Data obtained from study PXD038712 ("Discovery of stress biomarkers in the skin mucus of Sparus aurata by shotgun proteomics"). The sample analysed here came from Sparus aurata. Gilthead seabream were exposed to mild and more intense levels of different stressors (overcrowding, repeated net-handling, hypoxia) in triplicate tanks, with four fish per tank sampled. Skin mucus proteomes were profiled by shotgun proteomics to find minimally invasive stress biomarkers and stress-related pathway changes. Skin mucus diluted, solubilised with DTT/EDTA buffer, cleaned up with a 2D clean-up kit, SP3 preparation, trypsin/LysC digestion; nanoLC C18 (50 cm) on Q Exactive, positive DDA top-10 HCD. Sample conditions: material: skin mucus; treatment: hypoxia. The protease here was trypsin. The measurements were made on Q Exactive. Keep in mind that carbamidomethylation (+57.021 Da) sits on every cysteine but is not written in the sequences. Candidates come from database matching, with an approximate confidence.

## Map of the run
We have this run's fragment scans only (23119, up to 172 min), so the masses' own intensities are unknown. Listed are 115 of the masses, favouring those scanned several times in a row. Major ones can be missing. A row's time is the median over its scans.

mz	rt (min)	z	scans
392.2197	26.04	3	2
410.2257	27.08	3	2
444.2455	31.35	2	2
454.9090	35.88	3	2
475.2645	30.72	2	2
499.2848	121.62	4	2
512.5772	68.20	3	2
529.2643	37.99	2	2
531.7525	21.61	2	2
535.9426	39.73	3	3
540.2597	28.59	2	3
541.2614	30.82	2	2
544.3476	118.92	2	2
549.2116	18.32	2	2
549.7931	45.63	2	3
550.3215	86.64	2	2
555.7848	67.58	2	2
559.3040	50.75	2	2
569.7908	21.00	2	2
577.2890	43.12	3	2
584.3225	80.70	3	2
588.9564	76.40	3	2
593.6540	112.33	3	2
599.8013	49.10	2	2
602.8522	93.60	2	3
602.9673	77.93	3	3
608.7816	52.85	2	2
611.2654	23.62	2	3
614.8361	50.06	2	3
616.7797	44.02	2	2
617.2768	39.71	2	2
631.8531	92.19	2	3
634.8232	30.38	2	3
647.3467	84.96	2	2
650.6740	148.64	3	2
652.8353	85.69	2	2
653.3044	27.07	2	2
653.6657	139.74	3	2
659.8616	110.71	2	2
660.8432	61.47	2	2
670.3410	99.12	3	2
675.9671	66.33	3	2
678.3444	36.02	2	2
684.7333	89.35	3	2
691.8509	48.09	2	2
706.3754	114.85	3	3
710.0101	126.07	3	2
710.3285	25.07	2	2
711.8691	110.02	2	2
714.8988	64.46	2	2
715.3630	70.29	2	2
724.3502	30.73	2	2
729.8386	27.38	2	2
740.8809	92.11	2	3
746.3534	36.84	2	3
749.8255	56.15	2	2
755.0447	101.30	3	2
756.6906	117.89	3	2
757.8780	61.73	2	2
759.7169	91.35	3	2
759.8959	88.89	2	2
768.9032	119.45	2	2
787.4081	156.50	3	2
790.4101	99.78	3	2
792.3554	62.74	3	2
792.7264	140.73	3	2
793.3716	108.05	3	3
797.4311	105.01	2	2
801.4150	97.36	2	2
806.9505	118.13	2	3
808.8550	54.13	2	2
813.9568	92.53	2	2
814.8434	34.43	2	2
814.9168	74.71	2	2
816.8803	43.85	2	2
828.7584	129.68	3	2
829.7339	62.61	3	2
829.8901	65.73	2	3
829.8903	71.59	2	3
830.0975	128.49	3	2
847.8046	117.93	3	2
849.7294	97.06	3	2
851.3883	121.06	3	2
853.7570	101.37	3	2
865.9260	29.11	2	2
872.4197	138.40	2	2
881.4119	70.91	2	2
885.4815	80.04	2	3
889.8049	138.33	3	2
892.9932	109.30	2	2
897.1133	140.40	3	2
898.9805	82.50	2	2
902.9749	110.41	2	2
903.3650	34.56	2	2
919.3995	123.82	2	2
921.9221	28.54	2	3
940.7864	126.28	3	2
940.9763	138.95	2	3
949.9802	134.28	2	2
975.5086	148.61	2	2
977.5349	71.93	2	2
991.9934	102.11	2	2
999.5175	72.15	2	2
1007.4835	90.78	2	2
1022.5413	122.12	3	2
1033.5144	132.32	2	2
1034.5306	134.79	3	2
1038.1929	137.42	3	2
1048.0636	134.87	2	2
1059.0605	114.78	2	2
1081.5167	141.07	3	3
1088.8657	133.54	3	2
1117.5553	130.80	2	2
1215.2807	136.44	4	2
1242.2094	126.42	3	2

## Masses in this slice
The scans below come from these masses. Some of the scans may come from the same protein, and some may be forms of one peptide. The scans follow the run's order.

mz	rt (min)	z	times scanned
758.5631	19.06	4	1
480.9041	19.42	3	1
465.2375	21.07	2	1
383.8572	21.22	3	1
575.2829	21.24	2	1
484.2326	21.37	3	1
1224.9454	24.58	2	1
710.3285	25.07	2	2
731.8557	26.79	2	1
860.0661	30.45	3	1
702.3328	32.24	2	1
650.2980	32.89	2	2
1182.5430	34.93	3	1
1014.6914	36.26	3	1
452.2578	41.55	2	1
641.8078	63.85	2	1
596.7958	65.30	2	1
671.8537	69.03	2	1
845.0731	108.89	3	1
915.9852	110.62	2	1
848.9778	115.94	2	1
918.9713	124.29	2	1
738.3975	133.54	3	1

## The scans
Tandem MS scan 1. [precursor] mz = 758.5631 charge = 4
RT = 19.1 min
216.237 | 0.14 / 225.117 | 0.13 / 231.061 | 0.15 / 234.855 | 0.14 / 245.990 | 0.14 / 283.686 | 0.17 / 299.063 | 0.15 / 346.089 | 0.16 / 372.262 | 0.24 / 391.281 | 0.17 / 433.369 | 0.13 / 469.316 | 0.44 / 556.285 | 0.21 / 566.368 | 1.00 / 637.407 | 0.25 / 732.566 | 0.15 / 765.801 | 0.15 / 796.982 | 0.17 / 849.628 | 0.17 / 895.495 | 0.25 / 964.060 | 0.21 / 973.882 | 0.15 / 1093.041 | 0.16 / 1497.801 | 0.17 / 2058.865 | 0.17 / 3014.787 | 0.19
Best candidate: AAPAKESSDDDDDDDDEESEEEAPPPKK
Posterior probability: 60%
Other contenders: nothing close
Fragment matches: 372.262 = y3 | 469.316 = y4 | 566.368 = y5 | 283.686 = y5++ | 637.407 = y6 | 895.495 = y8 | 556.285 = y10++ | 231.061 = int(DD) | 346.089 = int(DDD)

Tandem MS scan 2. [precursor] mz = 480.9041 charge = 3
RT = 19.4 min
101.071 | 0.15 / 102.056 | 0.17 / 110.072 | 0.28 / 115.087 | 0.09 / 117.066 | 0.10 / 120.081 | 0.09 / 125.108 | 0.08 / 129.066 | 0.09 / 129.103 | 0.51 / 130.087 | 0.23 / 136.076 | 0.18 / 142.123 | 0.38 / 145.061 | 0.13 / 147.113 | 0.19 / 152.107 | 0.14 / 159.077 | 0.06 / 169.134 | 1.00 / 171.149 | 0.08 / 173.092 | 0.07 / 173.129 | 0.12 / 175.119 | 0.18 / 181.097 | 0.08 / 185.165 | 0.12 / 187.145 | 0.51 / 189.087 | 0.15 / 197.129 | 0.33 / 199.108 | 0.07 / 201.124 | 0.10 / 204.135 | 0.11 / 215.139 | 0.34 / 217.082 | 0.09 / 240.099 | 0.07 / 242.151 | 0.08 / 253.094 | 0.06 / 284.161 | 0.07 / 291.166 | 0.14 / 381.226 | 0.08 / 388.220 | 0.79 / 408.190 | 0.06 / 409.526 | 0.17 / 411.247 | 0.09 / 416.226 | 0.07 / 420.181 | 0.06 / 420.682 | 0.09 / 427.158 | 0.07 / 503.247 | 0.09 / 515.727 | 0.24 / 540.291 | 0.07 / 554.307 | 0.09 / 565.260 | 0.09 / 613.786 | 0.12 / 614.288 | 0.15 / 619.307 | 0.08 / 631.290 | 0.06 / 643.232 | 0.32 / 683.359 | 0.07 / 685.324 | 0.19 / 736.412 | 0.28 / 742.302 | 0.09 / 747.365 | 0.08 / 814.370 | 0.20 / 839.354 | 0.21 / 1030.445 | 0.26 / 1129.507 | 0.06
Best candidate: LTPVSESSHDPSGK
Posterior probability: 99%
Other contenders: nothing close
Fragment matches: 147.113 = y1 | 204.135 = y2 | 291.166 = y3 | 388.220 = y4 | 503.247 = y5 | 814.370 = y8 | 1030.445 = y10 | 515.727 = y10++ | 1129.507 = y11 | 565.260 = y11++ | 613.786 = y12++ | 409.526 = y12+++ | 215.139 = b2 | 129.103 = y1-H2O | 130.087 = y1-NH3 | 197.129 = b2-H2O | 187.145 = a2 | 284.161 = int(PVS) | 427.158 = int(SSHD) | 102.056 = imm(E) | 110.072 = imm(H) | 614.288 = y12++ M+1

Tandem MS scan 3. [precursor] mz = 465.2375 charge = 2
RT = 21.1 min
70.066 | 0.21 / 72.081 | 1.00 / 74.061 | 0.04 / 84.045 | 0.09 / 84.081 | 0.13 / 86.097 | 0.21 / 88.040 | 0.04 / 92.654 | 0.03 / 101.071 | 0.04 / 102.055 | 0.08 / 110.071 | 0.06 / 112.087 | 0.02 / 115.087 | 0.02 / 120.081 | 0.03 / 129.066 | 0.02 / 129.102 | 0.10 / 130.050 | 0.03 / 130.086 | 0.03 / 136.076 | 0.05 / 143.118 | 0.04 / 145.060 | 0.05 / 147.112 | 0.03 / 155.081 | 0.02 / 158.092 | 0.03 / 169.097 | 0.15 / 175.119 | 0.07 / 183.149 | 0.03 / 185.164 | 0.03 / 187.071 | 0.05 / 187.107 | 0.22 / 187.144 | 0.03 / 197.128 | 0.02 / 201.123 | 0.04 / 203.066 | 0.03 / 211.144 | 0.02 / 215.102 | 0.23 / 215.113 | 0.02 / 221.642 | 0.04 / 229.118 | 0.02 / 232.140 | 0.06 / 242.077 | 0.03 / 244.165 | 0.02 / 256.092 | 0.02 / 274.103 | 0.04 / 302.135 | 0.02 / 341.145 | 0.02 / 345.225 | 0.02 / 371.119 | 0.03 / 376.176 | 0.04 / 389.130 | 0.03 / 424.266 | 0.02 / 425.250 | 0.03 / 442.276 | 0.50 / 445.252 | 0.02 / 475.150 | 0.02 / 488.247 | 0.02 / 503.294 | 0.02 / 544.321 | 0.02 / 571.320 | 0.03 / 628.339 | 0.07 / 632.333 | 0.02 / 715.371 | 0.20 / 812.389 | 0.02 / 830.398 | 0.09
Best candidate: VDSGEPIGR
Posterior probability: 99%
Other contenders: nothing close
Fragment matches: 175.119 = y1 | 232.140 = y2 | 345.225 = y3 | 442.276 = y4 | 221.642 = y4++ | 571.320 = y5 | 628.339 = y6 | 715.371 = y7 | 830.398 = y8 | 215.102 = b2 | 302.135 = b3 | 158.092 = y1-NH3 | 215.113 = y2-NH3 | 424.266 = y4-H2O | 425.250 = y4-NH3 | 812.389 = y8-H2O | 341.145 = b4-H2O | 187.107 = a2 | 145.060 = int(SG) | 183.149 = int(PI-CO) | 187.071 = int(GE) | 203.066 = int(DS) | 211.144 = int(PI) | 256.092 = int(SGE-H2O) | 274.103 = int(SGE) | 389.130 = int(DSGE) | 70.066 = imm(P) | 72.081 = imm(V) | 84.045 = imm(E-H2O) | 86.097 = imm(L/I) | 88.040 = imm(D) | 102.055 = imm(E) | 112.087 = imm(R-NH3)

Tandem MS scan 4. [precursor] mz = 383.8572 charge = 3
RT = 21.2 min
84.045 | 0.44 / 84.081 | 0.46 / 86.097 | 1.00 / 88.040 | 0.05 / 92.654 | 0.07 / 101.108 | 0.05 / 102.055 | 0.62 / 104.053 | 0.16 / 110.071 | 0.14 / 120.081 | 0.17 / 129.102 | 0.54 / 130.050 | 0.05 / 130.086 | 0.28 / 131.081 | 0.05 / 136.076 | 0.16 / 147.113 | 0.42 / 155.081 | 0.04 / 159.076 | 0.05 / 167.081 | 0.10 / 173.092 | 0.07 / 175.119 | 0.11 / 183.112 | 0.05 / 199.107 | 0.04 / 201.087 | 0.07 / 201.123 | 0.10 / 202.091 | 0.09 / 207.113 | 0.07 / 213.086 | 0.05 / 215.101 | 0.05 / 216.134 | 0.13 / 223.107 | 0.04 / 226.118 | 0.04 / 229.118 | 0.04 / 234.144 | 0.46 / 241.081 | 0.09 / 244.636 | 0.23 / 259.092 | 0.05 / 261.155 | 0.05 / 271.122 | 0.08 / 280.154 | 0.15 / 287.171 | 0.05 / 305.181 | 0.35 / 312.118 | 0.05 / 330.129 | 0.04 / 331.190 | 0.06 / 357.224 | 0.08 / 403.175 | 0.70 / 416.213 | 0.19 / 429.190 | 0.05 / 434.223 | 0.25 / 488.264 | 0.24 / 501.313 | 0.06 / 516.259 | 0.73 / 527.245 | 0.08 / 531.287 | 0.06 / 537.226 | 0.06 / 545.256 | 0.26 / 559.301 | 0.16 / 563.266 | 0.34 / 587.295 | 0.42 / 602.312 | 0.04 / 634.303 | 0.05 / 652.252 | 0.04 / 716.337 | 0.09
Best candidate: MRDLAEEASK
Posterior probability: 99%
Other contenders: nothing close
Fragment matches: 147.113 = y1 | 234.144 = y2 | 305.181 = y3 | 434.223 = y4 | 563.266 = y5 | 634.303 = y6 | 403.175 = b3 | 202.091 = b3++ | 516.259 = b4 | 587.295 = b5 | 716.337 = b6 | 129.102 = y1-H2O | 130.086 = y1-NH3 | 216.134 = y2-H2O | 287.171 = y3-H2O | 416.213 = y4-H2O | 545.256 = y5-H2O | 271.122 = b2-NH3 | 488.264 = a4 | 559.301 = a5 | 131.081 = int(AS-CO) | 159.076 = int(AS) | 173.092 = int(AE-CO) | 201.087 = int(AE) | 201.123 = int(DL-CO) | 229.118 = int(DL) | 241.081 = int(EE-H2O) | 259.092 = int(EE) | 312.118 = int(AEE-H2O) | 330.129 = int(AEE) | 84.045 = imm(E-H2O) | 84.081 = imm(K-NH3) | 86.097 = imm(L/I) | 88.040 = imm(D) | 101.108 = imm(K) | 102.055 = imm(E) | 104.053 = imm(M)

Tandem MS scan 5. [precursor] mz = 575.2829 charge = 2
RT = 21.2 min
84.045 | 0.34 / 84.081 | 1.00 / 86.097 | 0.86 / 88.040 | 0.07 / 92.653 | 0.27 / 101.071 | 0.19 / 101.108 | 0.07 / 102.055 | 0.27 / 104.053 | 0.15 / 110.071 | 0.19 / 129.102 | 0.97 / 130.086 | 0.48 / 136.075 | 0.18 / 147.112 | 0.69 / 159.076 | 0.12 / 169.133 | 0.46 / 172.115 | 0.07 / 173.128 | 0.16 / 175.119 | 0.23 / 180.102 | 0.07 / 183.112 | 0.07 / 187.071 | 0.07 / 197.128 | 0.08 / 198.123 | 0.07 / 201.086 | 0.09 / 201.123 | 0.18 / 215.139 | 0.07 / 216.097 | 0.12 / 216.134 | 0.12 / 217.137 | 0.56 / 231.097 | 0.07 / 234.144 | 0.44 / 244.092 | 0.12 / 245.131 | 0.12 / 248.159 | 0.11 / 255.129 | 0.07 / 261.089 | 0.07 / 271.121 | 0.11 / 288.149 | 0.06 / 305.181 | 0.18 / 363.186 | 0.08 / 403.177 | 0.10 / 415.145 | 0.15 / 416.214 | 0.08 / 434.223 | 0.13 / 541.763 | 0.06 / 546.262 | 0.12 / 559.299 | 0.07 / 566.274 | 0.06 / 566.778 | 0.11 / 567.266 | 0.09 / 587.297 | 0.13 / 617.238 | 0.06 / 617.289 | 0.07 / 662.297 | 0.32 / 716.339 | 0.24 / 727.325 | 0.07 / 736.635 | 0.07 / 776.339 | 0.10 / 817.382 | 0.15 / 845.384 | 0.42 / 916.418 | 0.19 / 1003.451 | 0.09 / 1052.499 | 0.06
The same neutral mass as scan 4, in a different charge state and at about the same time. Recurring here: that scan's b3, b5, b6, y1, y2, y3 and y4.
Best candidate: MRDLAEEASK
Posterior probability: 99%
Other contenders: nothing close
Fragment matches: 147.112 = y1 | 234.144 = y2 | 305.181 = y3 | 434.223 = y4 | 288.149 = b2 | 403.177 = b3 | 587.297 = b5 | 716.339 = b6 | 845.384 = b7 | 916.418 = b8 | 1003.451 = b9 | 129.102 = y1-H2O | 130.086 = y1-NH3 | 216.134 = y2-H2O | 416.214 = y4-H2O | 271.121 = b2-NH3 | 559.299 = a5 | 817.382 = a7 | 566.274 = precursor-H2O++ | 84.045 = imm(E-H2O) | 84.081 = imm(K-NH3) | 86.097 = imm(L/I) | 88.040 = imm(D) | 101.108 = imm(K) | 102.055 = imm(E) | 104.053 = imm(M)

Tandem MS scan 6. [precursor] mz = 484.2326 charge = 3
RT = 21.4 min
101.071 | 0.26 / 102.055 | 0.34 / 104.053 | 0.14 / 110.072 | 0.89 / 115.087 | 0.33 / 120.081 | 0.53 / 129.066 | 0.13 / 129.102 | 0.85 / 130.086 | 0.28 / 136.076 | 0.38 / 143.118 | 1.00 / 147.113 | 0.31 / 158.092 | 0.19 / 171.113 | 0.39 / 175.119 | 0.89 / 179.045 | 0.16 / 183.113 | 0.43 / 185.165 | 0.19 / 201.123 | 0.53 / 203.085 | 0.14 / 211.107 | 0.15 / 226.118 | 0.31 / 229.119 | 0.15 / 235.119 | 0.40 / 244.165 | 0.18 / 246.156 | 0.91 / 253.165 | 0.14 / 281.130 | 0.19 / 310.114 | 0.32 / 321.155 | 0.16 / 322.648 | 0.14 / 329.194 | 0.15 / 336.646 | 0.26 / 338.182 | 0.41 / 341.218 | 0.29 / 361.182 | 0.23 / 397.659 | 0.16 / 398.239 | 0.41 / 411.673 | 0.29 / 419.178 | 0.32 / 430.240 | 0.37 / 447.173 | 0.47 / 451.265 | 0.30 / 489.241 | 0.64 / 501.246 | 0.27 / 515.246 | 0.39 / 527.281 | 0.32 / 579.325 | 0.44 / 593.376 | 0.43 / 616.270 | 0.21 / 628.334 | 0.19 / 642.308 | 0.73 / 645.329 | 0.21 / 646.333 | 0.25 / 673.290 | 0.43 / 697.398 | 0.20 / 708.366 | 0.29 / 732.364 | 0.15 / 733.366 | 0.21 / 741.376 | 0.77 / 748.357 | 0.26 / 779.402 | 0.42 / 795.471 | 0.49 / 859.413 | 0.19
Best candidate: DGHHPQAEQIYR
Posterior probability: 99%
Other contenders: nothing close
Fragment matches: 175.119 = y1 | 338.182 = y2 | 451.265 = y3 | 579.325 = y4 | 708.366 = y5 | 779.402 = y6 | 310.114 = b3 | 447.173 = b4 | 336.646 = b6++ | 158.092 = y1-NH3 | 321.155 = y2-NH3 | 419.178 = a4 | 101.071 = imm(Q) | 102.055 = imm(E) | 110.072 = imm(H) | 136.076 = imm(Y)

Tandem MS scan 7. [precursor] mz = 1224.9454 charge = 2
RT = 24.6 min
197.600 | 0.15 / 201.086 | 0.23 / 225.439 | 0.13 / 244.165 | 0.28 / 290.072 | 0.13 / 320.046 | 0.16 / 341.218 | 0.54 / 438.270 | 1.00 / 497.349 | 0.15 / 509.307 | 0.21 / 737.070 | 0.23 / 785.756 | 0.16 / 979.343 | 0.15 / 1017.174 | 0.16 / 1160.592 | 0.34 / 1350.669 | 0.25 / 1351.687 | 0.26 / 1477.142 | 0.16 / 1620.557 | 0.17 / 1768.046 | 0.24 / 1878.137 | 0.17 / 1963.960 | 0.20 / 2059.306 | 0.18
Best candidate: AEESDDDDDDDDESEEEAPPPK
Posterior probability: 60%
Other contenders: nothing close
Fragment matches: 244.165 = y2 | 341.218 = y3 | 438.270 = y4 | 509.307 = y5 | 201.086 = b2

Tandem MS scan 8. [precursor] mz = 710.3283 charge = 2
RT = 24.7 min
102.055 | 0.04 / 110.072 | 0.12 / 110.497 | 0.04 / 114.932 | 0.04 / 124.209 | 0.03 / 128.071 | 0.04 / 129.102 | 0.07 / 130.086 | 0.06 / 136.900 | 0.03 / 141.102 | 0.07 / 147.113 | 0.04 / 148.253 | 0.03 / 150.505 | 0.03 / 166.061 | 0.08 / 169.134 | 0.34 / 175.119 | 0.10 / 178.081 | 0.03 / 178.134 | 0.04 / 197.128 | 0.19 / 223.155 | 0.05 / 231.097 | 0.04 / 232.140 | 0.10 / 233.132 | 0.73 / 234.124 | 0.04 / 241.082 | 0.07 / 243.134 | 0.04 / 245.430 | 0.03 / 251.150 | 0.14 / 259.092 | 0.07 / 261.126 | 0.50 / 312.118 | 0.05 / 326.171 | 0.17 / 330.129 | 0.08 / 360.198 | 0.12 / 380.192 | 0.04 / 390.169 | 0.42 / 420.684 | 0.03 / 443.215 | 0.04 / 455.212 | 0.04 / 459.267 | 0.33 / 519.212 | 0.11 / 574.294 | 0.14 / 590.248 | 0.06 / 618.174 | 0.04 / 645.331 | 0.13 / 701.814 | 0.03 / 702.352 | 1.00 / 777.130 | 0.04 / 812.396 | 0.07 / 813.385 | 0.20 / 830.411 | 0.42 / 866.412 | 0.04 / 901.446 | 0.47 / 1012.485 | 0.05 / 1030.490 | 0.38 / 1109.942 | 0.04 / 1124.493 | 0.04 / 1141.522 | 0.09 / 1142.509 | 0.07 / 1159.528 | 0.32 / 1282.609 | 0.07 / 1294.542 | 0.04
Best candidate: M(+15.99)LEEAQGADVQGR
Posterior probability: 99%
Other contenders: nothing close
Fragment matches: 175.119 = y1 | 232.140 = y2 | 360.198 = y3 | 459.267 = y4 | 574.294 = y5 | 645.331 = y6 | 702.352 = y7 | 830.411 = y8 | 901.446 = y9 | 1030.490 = y10 | 1159.528 = y11 | 261.126 = b2 | 390.169 = b3 | 519.212 = b4 | 590.248 = b5 | 812.396 = y8-H2O | 813.385 = y8-NH3 | 1012.485 = y10-H2O | 1141.522 = y11-H2O | 1142.509 = y11-NH3 | 197.128 = b2-CH4SO | 326.171 = b3-CH4SO | 455.212 = b4-CH4SO | 233.132 = a2 | 701.814 = precursor-NH3++ | 231.097 = int(EE-CO) | 241.082 = int(EE-H2O) | 243.134 = int(LE) | 259.092 = int(EE) | 312.118 = int(EEA-H2O) | 330.129 = int(EEA) | 443.215 = int(LEEA) | 102.055 = imm(E)

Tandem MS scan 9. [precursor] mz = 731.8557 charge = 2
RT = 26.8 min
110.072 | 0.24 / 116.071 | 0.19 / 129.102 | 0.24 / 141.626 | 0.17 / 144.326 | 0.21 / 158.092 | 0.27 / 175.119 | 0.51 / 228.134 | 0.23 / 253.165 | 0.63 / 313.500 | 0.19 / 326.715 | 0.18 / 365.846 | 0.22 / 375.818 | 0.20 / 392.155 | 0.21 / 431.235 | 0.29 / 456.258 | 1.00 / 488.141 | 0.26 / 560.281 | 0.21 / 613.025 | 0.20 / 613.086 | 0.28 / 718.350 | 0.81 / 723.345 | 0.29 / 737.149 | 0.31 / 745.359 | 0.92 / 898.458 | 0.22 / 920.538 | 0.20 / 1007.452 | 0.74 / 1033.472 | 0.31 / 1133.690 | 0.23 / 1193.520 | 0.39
Best candidate: LRADFDNAEQQR
Posterior probability: 99%
Other contenders: nothing close
Fragment matches: 175.119 = y1 | 431.235 = y3 | 560.281 = y4 | 745.359 = y6 | 1007.452 = y8 | 1193.520 = y10 | 456.258 = b4 | 718.350 = b6 | 158.092 = y1-NH3 | 253.165 = b2-NH3 | 723.345 = precursor-NH3++

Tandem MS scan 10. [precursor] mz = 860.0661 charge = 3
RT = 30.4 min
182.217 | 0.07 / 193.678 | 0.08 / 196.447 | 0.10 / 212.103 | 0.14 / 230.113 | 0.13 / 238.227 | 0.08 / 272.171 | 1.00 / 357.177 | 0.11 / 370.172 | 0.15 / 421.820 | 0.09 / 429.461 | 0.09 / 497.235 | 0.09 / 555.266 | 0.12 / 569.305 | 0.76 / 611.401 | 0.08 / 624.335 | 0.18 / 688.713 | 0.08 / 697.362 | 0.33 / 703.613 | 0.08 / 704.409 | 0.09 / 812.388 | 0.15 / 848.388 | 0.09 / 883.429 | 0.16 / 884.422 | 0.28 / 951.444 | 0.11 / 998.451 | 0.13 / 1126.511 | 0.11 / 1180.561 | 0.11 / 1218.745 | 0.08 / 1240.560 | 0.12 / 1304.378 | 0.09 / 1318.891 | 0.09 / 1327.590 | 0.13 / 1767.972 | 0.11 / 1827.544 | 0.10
Best candidate: ASAASPSSGPAPAGAASNQDADQPAEPR
Posterior probability: 90%
Other contenders: nothing close
Fragment matches: 272.171 = y2 | 569.305 = y5 | 697.362 = y6 | 812.388 = y7 | 883.429 = y8 | 998.451 = y9 | 1126.511 = y10 | 1240.560 = y11 | 1327.590 = y12 | 230.113 = b3 | 1180.561 = b15 | 951.444 = y20-H2O++ | 212.103 = b3-H2O | 370.172 = b5-H2O | 497.235 = int(PSSGPA)

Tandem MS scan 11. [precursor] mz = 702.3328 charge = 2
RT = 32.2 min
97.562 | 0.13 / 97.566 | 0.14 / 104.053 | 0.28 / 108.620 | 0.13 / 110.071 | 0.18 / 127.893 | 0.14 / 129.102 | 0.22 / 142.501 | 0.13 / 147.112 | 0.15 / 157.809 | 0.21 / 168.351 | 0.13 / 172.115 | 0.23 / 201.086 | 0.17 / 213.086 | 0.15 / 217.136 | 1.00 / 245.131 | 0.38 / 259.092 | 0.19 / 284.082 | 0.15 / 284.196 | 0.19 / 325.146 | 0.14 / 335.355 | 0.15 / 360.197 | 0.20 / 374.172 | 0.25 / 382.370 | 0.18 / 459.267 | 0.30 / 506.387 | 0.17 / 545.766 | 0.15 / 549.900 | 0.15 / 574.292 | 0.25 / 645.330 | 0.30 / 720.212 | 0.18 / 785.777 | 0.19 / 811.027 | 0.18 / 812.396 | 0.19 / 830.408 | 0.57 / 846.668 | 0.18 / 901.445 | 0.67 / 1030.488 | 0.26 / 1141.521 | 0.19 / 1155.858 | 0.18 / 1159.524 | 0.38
Relative to scan 8, this peptide measures about 15.99 Da lighter. Shared peaks include scan 8's y3, y4, y5, y6, y8, y9, y10 and y11. Moved by the same mass: scan 8's b2 to 245.131, b3 to 374.172.
Best candidate: MLEEAQGADVQGR
Posterior probability: 99%
Other contenders: nothing close
Fragment matches: 360.197 = y3 | 459.267 = y4 | 574.292 = y5 | 645.330 = y6 | 830.408 = y8 | 901.445 = y9 | 1030.488 = y10 | 1159.524 = y11 | 245.131 = b2 | 374.172 = b3 | 812.396 = y8-H2O | 1141.521 = y11-H2O | 217.136 = a2 | 201.086 = int(EA) | 259.092 = int(EE) | 104.053 = imm(M)

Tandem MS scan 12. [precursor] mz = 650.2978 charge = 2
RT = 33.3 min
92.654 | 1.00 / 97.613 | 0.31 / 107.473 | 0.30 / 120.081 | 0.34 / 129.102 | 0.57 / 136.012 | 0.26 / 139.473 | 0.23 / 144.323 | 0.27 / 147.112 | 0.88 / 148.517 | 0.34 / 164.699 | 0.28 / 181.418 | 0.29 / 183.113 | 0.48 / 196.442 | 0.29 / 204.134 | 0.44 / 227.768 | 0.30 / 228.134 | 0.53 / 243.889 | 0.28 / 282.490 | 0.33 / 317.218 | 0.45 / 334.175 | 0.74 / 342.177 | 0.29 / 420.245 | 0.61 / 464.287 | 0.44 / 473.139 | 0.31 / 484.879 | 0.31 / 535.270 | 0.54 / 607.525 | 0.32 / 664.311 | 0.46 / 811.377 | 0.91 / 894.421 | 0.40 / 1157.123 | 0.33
Best candidate: LNNM(+15.99)FEDSSVK
Posterior probability: 99%
Other contenders: nothing close
Fragment matches: 147.112 = y1 | 420.245 = y4 | 535.270 = y5 | 664.311 = y6 | 811.377 = y7 | 228.134 = b2 | 342.177 = b3 | 129.102 = y1-H2O | 894.421 = y8-CH4SO | 120.081 = imm(F)

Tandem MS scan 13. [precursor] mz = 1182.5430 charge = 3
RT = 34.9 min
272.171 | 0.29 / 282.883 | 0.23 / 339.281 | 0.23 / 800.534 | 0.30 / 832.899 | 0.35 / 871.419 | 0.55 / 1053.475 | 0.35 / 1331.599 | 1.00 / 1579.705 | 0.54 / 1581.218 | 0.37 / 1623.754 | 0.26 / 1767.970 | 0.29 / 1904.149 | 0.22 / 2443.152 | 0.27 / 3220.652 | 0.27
Best candidate: ASAASPSSGPAPAGAASNQDADQPAEPRDPASSQEPR
Posterior probability: 60%
Other contenders: nothing close
Fragment matches: 272.171 = y2 | 871.419 = y8 | 832.899 = y15++ | 1331.599 = y26++ | 1579.705 = y32++

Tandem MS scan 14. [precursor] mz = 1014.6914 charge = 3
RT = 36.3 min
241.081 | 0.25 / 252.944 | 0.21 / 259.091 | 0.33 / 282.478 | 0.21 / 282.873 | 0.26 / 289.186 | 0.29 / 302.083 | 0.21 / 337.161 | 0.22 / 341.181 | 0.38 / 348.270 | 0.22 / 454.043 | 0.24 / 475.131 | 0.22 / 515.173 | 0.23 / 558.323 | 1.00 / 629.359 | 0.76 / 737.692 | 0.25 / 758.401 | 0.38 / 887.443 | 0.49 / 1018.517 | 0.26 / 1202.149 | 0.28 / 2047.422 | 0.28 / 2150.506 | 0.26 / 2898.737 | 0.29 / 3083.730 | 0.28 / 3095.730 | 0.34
Best candidate: EESEEDDDDEDDEDDDEEEEAPATAAK
Posterior probability: 60%
Other contenders: nothing close
Fragment matches: 289.186 = y3 | 558.323 = y6 | 629.359 = y7 | 758.401 = y8 | 887.443 = y9 | 259.091 = b2 | 241.081 = b2-H2O | 341.181 = int(APAT) | 475.131 = int(EDDD)

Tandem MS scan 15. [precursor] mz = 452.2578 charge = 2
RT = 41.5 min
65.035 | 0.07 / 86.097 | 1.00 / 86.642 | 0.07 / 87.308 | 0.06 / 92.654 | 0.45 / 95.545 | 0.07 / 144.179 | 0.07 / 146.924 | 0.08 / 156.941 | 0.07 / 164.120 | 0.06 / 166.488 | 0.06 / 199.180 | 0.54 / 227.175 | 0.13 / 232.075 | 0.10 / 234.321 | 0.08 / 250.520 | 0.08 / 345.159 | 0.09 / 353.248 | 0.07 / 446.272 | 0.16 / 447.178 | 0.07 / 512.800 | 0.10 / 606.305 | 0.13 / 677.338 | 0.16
Best candidate: LLACIASR
Posterior probability: 75%
Other contenders: nothing close
Fragment matches: 446.272 = y4 | 606.305 = y5 | 677.338 = y6 | 227.175 = b2 | 199.180 = a2 | 232.075 = int(AC) | 345.159 = int(LAC) | 86.097 = imm(L/I)

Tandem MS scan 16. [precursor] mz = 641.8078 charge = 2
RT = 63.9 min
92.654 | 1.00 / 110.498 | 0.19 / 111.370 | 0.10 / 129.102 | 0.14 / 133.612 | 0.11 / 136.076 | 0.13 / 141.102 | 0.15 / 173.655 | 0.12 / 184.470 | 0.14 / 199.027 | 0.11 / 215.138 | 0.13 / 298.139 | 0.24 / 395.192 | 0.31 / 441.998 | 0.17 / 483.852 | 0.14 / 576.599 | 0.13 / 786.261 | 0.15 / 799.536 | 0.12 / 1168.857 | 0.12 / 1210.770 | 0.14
Best candidate: none found

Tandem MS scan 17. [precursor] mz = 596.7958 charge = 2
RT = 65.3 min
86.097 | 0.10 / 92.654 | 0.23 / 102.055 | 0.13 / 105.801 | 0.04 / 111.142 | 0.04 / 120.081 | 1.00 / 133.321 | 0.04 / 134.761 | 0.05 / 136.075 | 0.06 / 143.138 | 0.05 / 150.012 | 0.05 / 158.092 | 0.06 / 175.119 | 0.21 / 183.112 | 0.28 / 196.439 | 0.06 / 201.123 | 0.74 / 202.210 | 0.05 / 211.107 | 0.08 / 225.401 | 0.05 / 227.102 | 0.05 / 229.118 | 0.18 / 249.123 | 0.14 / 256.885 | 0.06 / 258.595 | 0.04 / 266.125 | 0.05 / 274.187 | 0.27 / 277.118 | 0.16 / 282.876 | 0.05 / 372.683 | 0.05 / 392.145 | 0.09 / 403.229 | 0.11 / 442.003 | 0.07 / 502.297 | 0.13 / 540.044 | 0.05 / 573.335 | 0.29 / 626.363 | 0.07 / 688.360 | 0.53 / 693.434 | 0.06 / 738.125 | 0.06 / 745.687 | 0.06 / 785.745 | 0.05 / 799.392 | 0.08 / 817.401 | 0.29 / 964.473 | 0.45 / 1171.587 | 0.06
Best candidate: EVFEDAVEVR
Posterior probability: 99%
Other contenders: nothing close
Fragment matches: 175.119 = y1 | 274.187 = y2 | 403.229 = y3 | 502.297 = y4 | 573.335 = y5 | 688.360 = y6 | 817.401 = y7 | 964.473 = y8 | 229.118 = b2 | 158.092 = y1-NH3 | 799.392 = y7-H2O | 211.107 = b2-H2O | 102.055 = a1 | 201.123 = a2 | 249.123 = int(FE-CO) | 277.118 = int(FE) | 392.145 = int(FED) | 120.081 = imm(F)

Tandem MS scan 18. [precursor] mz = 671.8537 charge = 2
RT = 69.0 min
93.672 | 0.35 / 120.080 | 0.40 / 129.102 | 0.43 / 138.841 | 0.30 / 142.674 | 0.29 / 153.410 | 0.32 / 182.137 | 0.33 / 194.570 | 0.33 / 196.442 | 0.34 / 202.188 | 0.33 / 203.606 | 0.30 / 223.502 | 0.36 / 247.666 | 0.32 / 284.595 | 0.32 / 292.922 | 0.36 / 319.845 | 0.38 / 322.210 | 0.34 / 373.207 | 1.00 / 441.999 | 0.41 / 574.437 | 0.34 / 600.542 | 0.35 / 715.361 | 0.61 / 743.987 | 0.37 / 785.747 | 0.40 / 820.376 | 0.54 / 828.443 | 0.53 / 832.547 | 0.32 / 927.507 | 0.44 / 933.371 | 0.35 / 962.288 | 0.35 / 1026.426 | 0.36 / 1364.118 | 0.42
Best candidate: MGVQVIINDPEK
Posterior probability: 90%
Other contenders: nothing close
Fragment matches: 373.207 = y3 | 715.361 = y6 | 828.443 = y7 | 927.507 = y8 | 129.102 = y1-H2O

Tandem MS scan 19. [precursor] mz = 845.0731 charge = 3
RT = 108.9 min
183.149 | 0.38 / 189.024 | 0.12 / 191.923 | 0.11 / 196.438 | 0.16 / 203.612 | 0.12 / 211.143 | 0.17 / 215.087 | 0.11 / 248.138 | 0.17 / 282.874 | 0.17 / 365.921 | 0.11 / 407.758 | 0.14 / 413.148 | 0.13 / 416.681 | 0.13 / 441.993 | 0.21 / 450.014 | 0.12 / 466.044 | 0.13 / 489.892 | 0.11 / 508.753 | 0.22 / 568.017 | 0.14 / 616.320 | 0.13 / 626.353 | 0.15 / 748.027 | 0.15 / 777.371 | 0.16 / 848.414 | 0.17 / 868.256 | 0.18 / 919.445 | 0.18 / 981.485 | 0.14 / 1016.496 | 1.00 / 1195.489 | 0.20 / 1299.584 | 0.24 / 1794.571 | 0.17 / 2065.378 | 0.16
Best candidate: FSPLCVSCNEPIIPAAGSEETVR
Posterior probability: 60%
Other contenders: nothing close
Fragment matches: 777.371 = y7 | 848.414 = y8 | 919.445 = y9 | 1016.496 = y10 | 508.753 = y10++

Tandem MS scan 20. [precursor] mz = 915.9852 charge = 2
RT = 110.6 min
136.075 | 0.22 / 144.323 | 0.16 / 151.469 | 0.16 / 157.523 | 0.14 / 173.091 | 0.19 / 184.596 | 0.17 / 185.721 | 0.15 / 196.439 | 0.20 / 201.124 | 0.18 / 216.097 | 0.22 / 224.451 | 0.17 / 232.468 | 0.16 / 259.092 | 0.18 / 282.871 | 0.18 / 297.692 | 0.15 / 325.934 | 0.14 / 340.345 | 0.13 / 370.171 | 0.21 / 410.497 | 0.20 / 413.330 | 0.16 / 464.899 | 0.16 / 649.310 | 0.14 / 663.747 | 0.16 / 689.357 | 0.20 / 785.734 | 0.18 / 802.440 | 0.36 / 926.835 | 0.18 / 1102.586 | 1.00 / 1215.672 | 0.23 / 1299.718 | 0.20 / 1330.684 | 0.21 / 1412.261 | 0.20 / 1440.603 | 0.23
Best candidate: SQTALDIPLDQNFIQK
Posterior probability: 90%
Other contenders: nothing close
Fragment matches: 1102.586 = y9 | 1215.672 = y10 | 1330.684 = y11 | 216.097 = b2 | 370.171 = b4-H2O

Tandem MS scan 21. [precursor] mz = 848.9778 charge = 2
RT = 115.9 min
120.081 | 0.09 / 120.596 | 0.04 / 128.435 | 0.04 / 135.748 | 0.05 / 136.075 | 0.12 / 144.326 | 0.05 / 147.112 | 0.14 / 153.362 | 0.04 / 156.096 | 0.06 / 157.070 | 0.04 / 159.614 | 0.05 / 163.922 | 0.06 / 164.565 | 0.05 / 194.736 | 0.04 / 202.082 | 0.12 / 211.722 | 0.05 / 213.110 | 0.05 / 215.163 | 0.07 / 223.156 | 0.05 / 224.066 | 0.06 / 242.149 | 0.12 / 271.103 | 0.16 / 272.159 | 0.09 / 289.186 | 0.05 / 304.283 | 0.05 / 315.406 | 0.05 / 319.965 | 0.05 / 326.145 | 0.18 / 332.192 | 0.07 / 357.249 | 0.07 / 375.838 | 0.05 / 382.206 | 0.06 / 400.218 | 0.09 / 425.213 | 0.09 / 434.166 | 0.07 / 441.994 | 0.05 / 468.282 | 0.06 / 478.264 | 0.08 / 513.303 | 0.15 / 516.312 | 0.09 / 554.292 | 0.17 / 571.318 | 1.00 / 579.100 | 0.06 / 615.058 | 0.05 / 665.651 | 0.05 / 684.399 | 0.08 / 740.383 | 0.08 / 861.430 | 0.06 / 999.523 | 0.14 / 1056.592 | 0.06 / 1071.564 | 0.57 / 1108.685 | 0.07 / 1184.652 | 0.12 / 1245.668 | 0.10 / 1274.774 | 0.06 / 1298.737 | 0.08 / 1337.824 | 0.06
Best candidate: TGLQLLPLSEEAINAK
Posterior probability: 99%
Other contenders: nothing close
Fragment matches: 147.112 = y1 | 332.192 = y3 | 516.312 = y5 | 861.430 = y8 | 1071.564 = y10 | 1184.652 = y11 | 272.159 = b3 | 400.218 = b4 | 513.303 = b5 | 382.206 = b4-H2O

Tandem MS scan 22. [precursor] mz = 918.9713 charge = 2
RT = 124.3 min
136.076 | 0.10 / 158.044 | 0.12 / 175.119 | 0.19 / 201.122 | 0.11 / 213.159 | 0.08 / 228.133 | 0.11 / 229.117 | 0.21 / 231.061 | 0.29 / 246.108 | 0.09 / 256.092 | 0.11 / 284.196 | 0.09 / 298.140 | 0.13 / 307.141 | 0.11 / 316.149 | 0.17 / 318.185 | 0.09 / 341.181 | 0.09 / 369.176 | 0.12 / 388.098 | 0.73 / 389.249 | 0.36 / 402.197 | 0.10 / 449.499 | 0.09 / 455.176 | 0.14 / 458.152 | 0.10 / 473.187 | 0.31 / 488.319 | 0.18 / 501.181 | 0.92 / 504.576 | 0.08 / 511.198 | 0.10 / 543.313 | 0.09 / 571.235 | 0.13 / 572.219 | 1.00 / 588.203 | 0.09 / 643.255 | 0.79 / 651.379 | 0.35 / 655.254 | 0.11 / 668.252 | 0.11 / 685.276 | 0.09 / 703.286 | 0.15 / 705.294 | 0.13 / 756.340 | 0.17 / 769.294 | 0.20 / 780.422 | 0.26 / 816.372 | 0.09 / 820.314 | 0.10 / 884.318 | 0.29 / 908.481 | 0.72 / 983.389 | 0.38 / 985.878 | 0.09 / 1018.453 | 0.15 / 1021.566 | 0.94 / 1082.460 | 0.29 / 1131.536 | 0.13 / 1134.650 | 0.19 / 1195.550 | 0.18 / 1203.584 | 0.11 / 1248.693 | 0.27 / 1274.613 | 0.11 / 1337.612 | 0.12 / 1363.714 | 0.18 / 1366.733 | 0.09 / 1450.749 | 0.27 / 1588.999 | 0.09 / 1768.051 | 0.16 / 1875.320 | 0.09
Best candidate: LDSASDNIIQEYVTLR
Posterior probability: 99%
Other contenders: nothing close
Fragment matches: 175.119 = y1 | 389.249 = y3 | 488.319 = y4 | 651.379 = y5 | 780.422 = y6 | 908.481 = y7 | 1021.566 = y8 | 1134.650 = y9 | 1248.693 = y10 | 1363.714 = y11 | 1450.749 = y12 | 229.117 = b2 | 316.149 = b3 | 703.286 = b7 | 816.372 = b8 | 298.140 = b3-H2O | 369.176 = b4-H2O | 571.235 = b6-H2O | 685.276 = b7-H2O | 201.122 = a2 | 246.108 = int(SAS) | 136.076 = imm(Y)

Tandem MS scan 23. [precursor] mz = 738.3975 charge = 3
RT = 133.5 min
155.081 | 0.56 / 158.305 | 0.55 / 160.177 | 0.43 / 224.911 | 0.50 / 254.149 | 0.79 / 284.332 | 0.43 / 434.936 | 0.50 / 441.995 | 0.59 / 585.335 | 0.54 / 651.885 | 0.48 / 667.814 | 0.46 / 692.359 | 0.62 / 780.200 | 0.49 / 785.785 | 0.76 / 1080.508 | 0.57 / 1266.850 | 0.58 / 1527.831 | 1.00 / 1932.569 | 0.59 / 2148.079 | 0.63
Best candidate: GPVAPYTPVFLDGWKPEALR
Posterior probability: 60%
Other contenders: nothing close
Fragment matches: 585.335 = y5 | 1527.831 = y13 | 155.081 = b2 | 254.149 = b3

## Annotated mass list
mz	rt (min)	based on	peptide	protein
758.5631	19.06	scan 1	AAPAKESSDDDDDDDDEESEEEAPPPKK (uncertain)	ncl, if the peptide is right
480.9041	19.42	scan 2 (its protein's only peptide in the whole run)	LTPVSESSHDPSGK	INTS13 (rests on one peptide)
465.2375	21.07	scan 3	VDSGEPIGR	HSP90AB1
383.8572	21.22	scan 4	MRDLAEEASK	Plectin b (A0A671WSJ2)
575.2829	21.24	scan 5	MRDLAEEASK	Plectin b (A0A671WSJ2)
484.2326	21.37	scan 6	DGHHPQAEQIYR	Plectin b (A0A671WSJ2)
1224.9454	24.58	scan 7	AEESDDDDDDDDESEEEAPPPK (uncertain)	ncl, if the peptide is right
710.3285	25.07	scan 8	M(+15.99)LEEAQGADVQGR	ncl
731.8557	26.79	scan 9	LRADFDNAEQQR	Plectin b (A0A671WSJ2)
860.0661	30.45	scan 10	ASAASPSSGPAPAGAASNQDADQPAEPR	COPS7A
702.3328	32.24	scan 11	MLEEAQGADVQGR	ncl
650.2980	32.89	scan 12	LNNM(+15.99)FEDSSVK	PDIA3
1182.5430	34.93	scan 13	ASAASPSSGPAPAGAASNQDADQPAEPRDPASSQEPR (uncertain)	COPS7A, if the peptide is right
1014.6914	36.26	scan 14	EESEEDDDDEDDEDDDEEEEAPATAAK (uncertain)	ncl, if the peptide is right
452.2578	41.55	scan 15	LLACIASR (uncertain)	-
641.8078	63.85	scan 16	unknown	-
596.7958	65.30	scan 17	EVFEDAVEVR	ncl
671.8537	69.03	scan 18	MGVQVIINDPEK	TCP1
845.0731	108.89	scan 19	FSPLCVSCNEPIIPAAGSEETVR (uncertain)	zyx, if the peptide is right
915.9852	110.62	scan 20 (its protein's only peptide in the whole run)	SQTALDIPLDQNFIQK	NADK2 (rests on one peptide)
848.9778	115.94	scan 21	TGLQLLPLSEEAINAK	Plectin b (A0A671WSJ2)
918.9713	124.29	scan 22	LDSASDNIIQEYVTLR	Plectin b (A0A671WSJ2)
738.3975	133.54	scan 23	GPVAPYTPVFLDGWKPEALR (uncertain)	Epidermal growth factor receptor kinase substrate 8-like protein 1 (A0A671W3Y2), if the peptide is right

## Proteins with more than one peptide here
- Scans 4, 5, 6, 9, 21 and 22: 5 peptides of Plectin b (LOC115567390, A0A671WSJ2). These scans cover residues 513-524, 1359-1374, 1772-1783, 1850-1859 and 3249-3264 of its 4581 residues.
- Scans 8, 11 and 17: 2 peptides of Nucleolin (ncl, A0A671Z3U5). These scans cover residues 376-385 and 411-423 of its 694 residues. Scans 1, 7 and 14 may belong here too.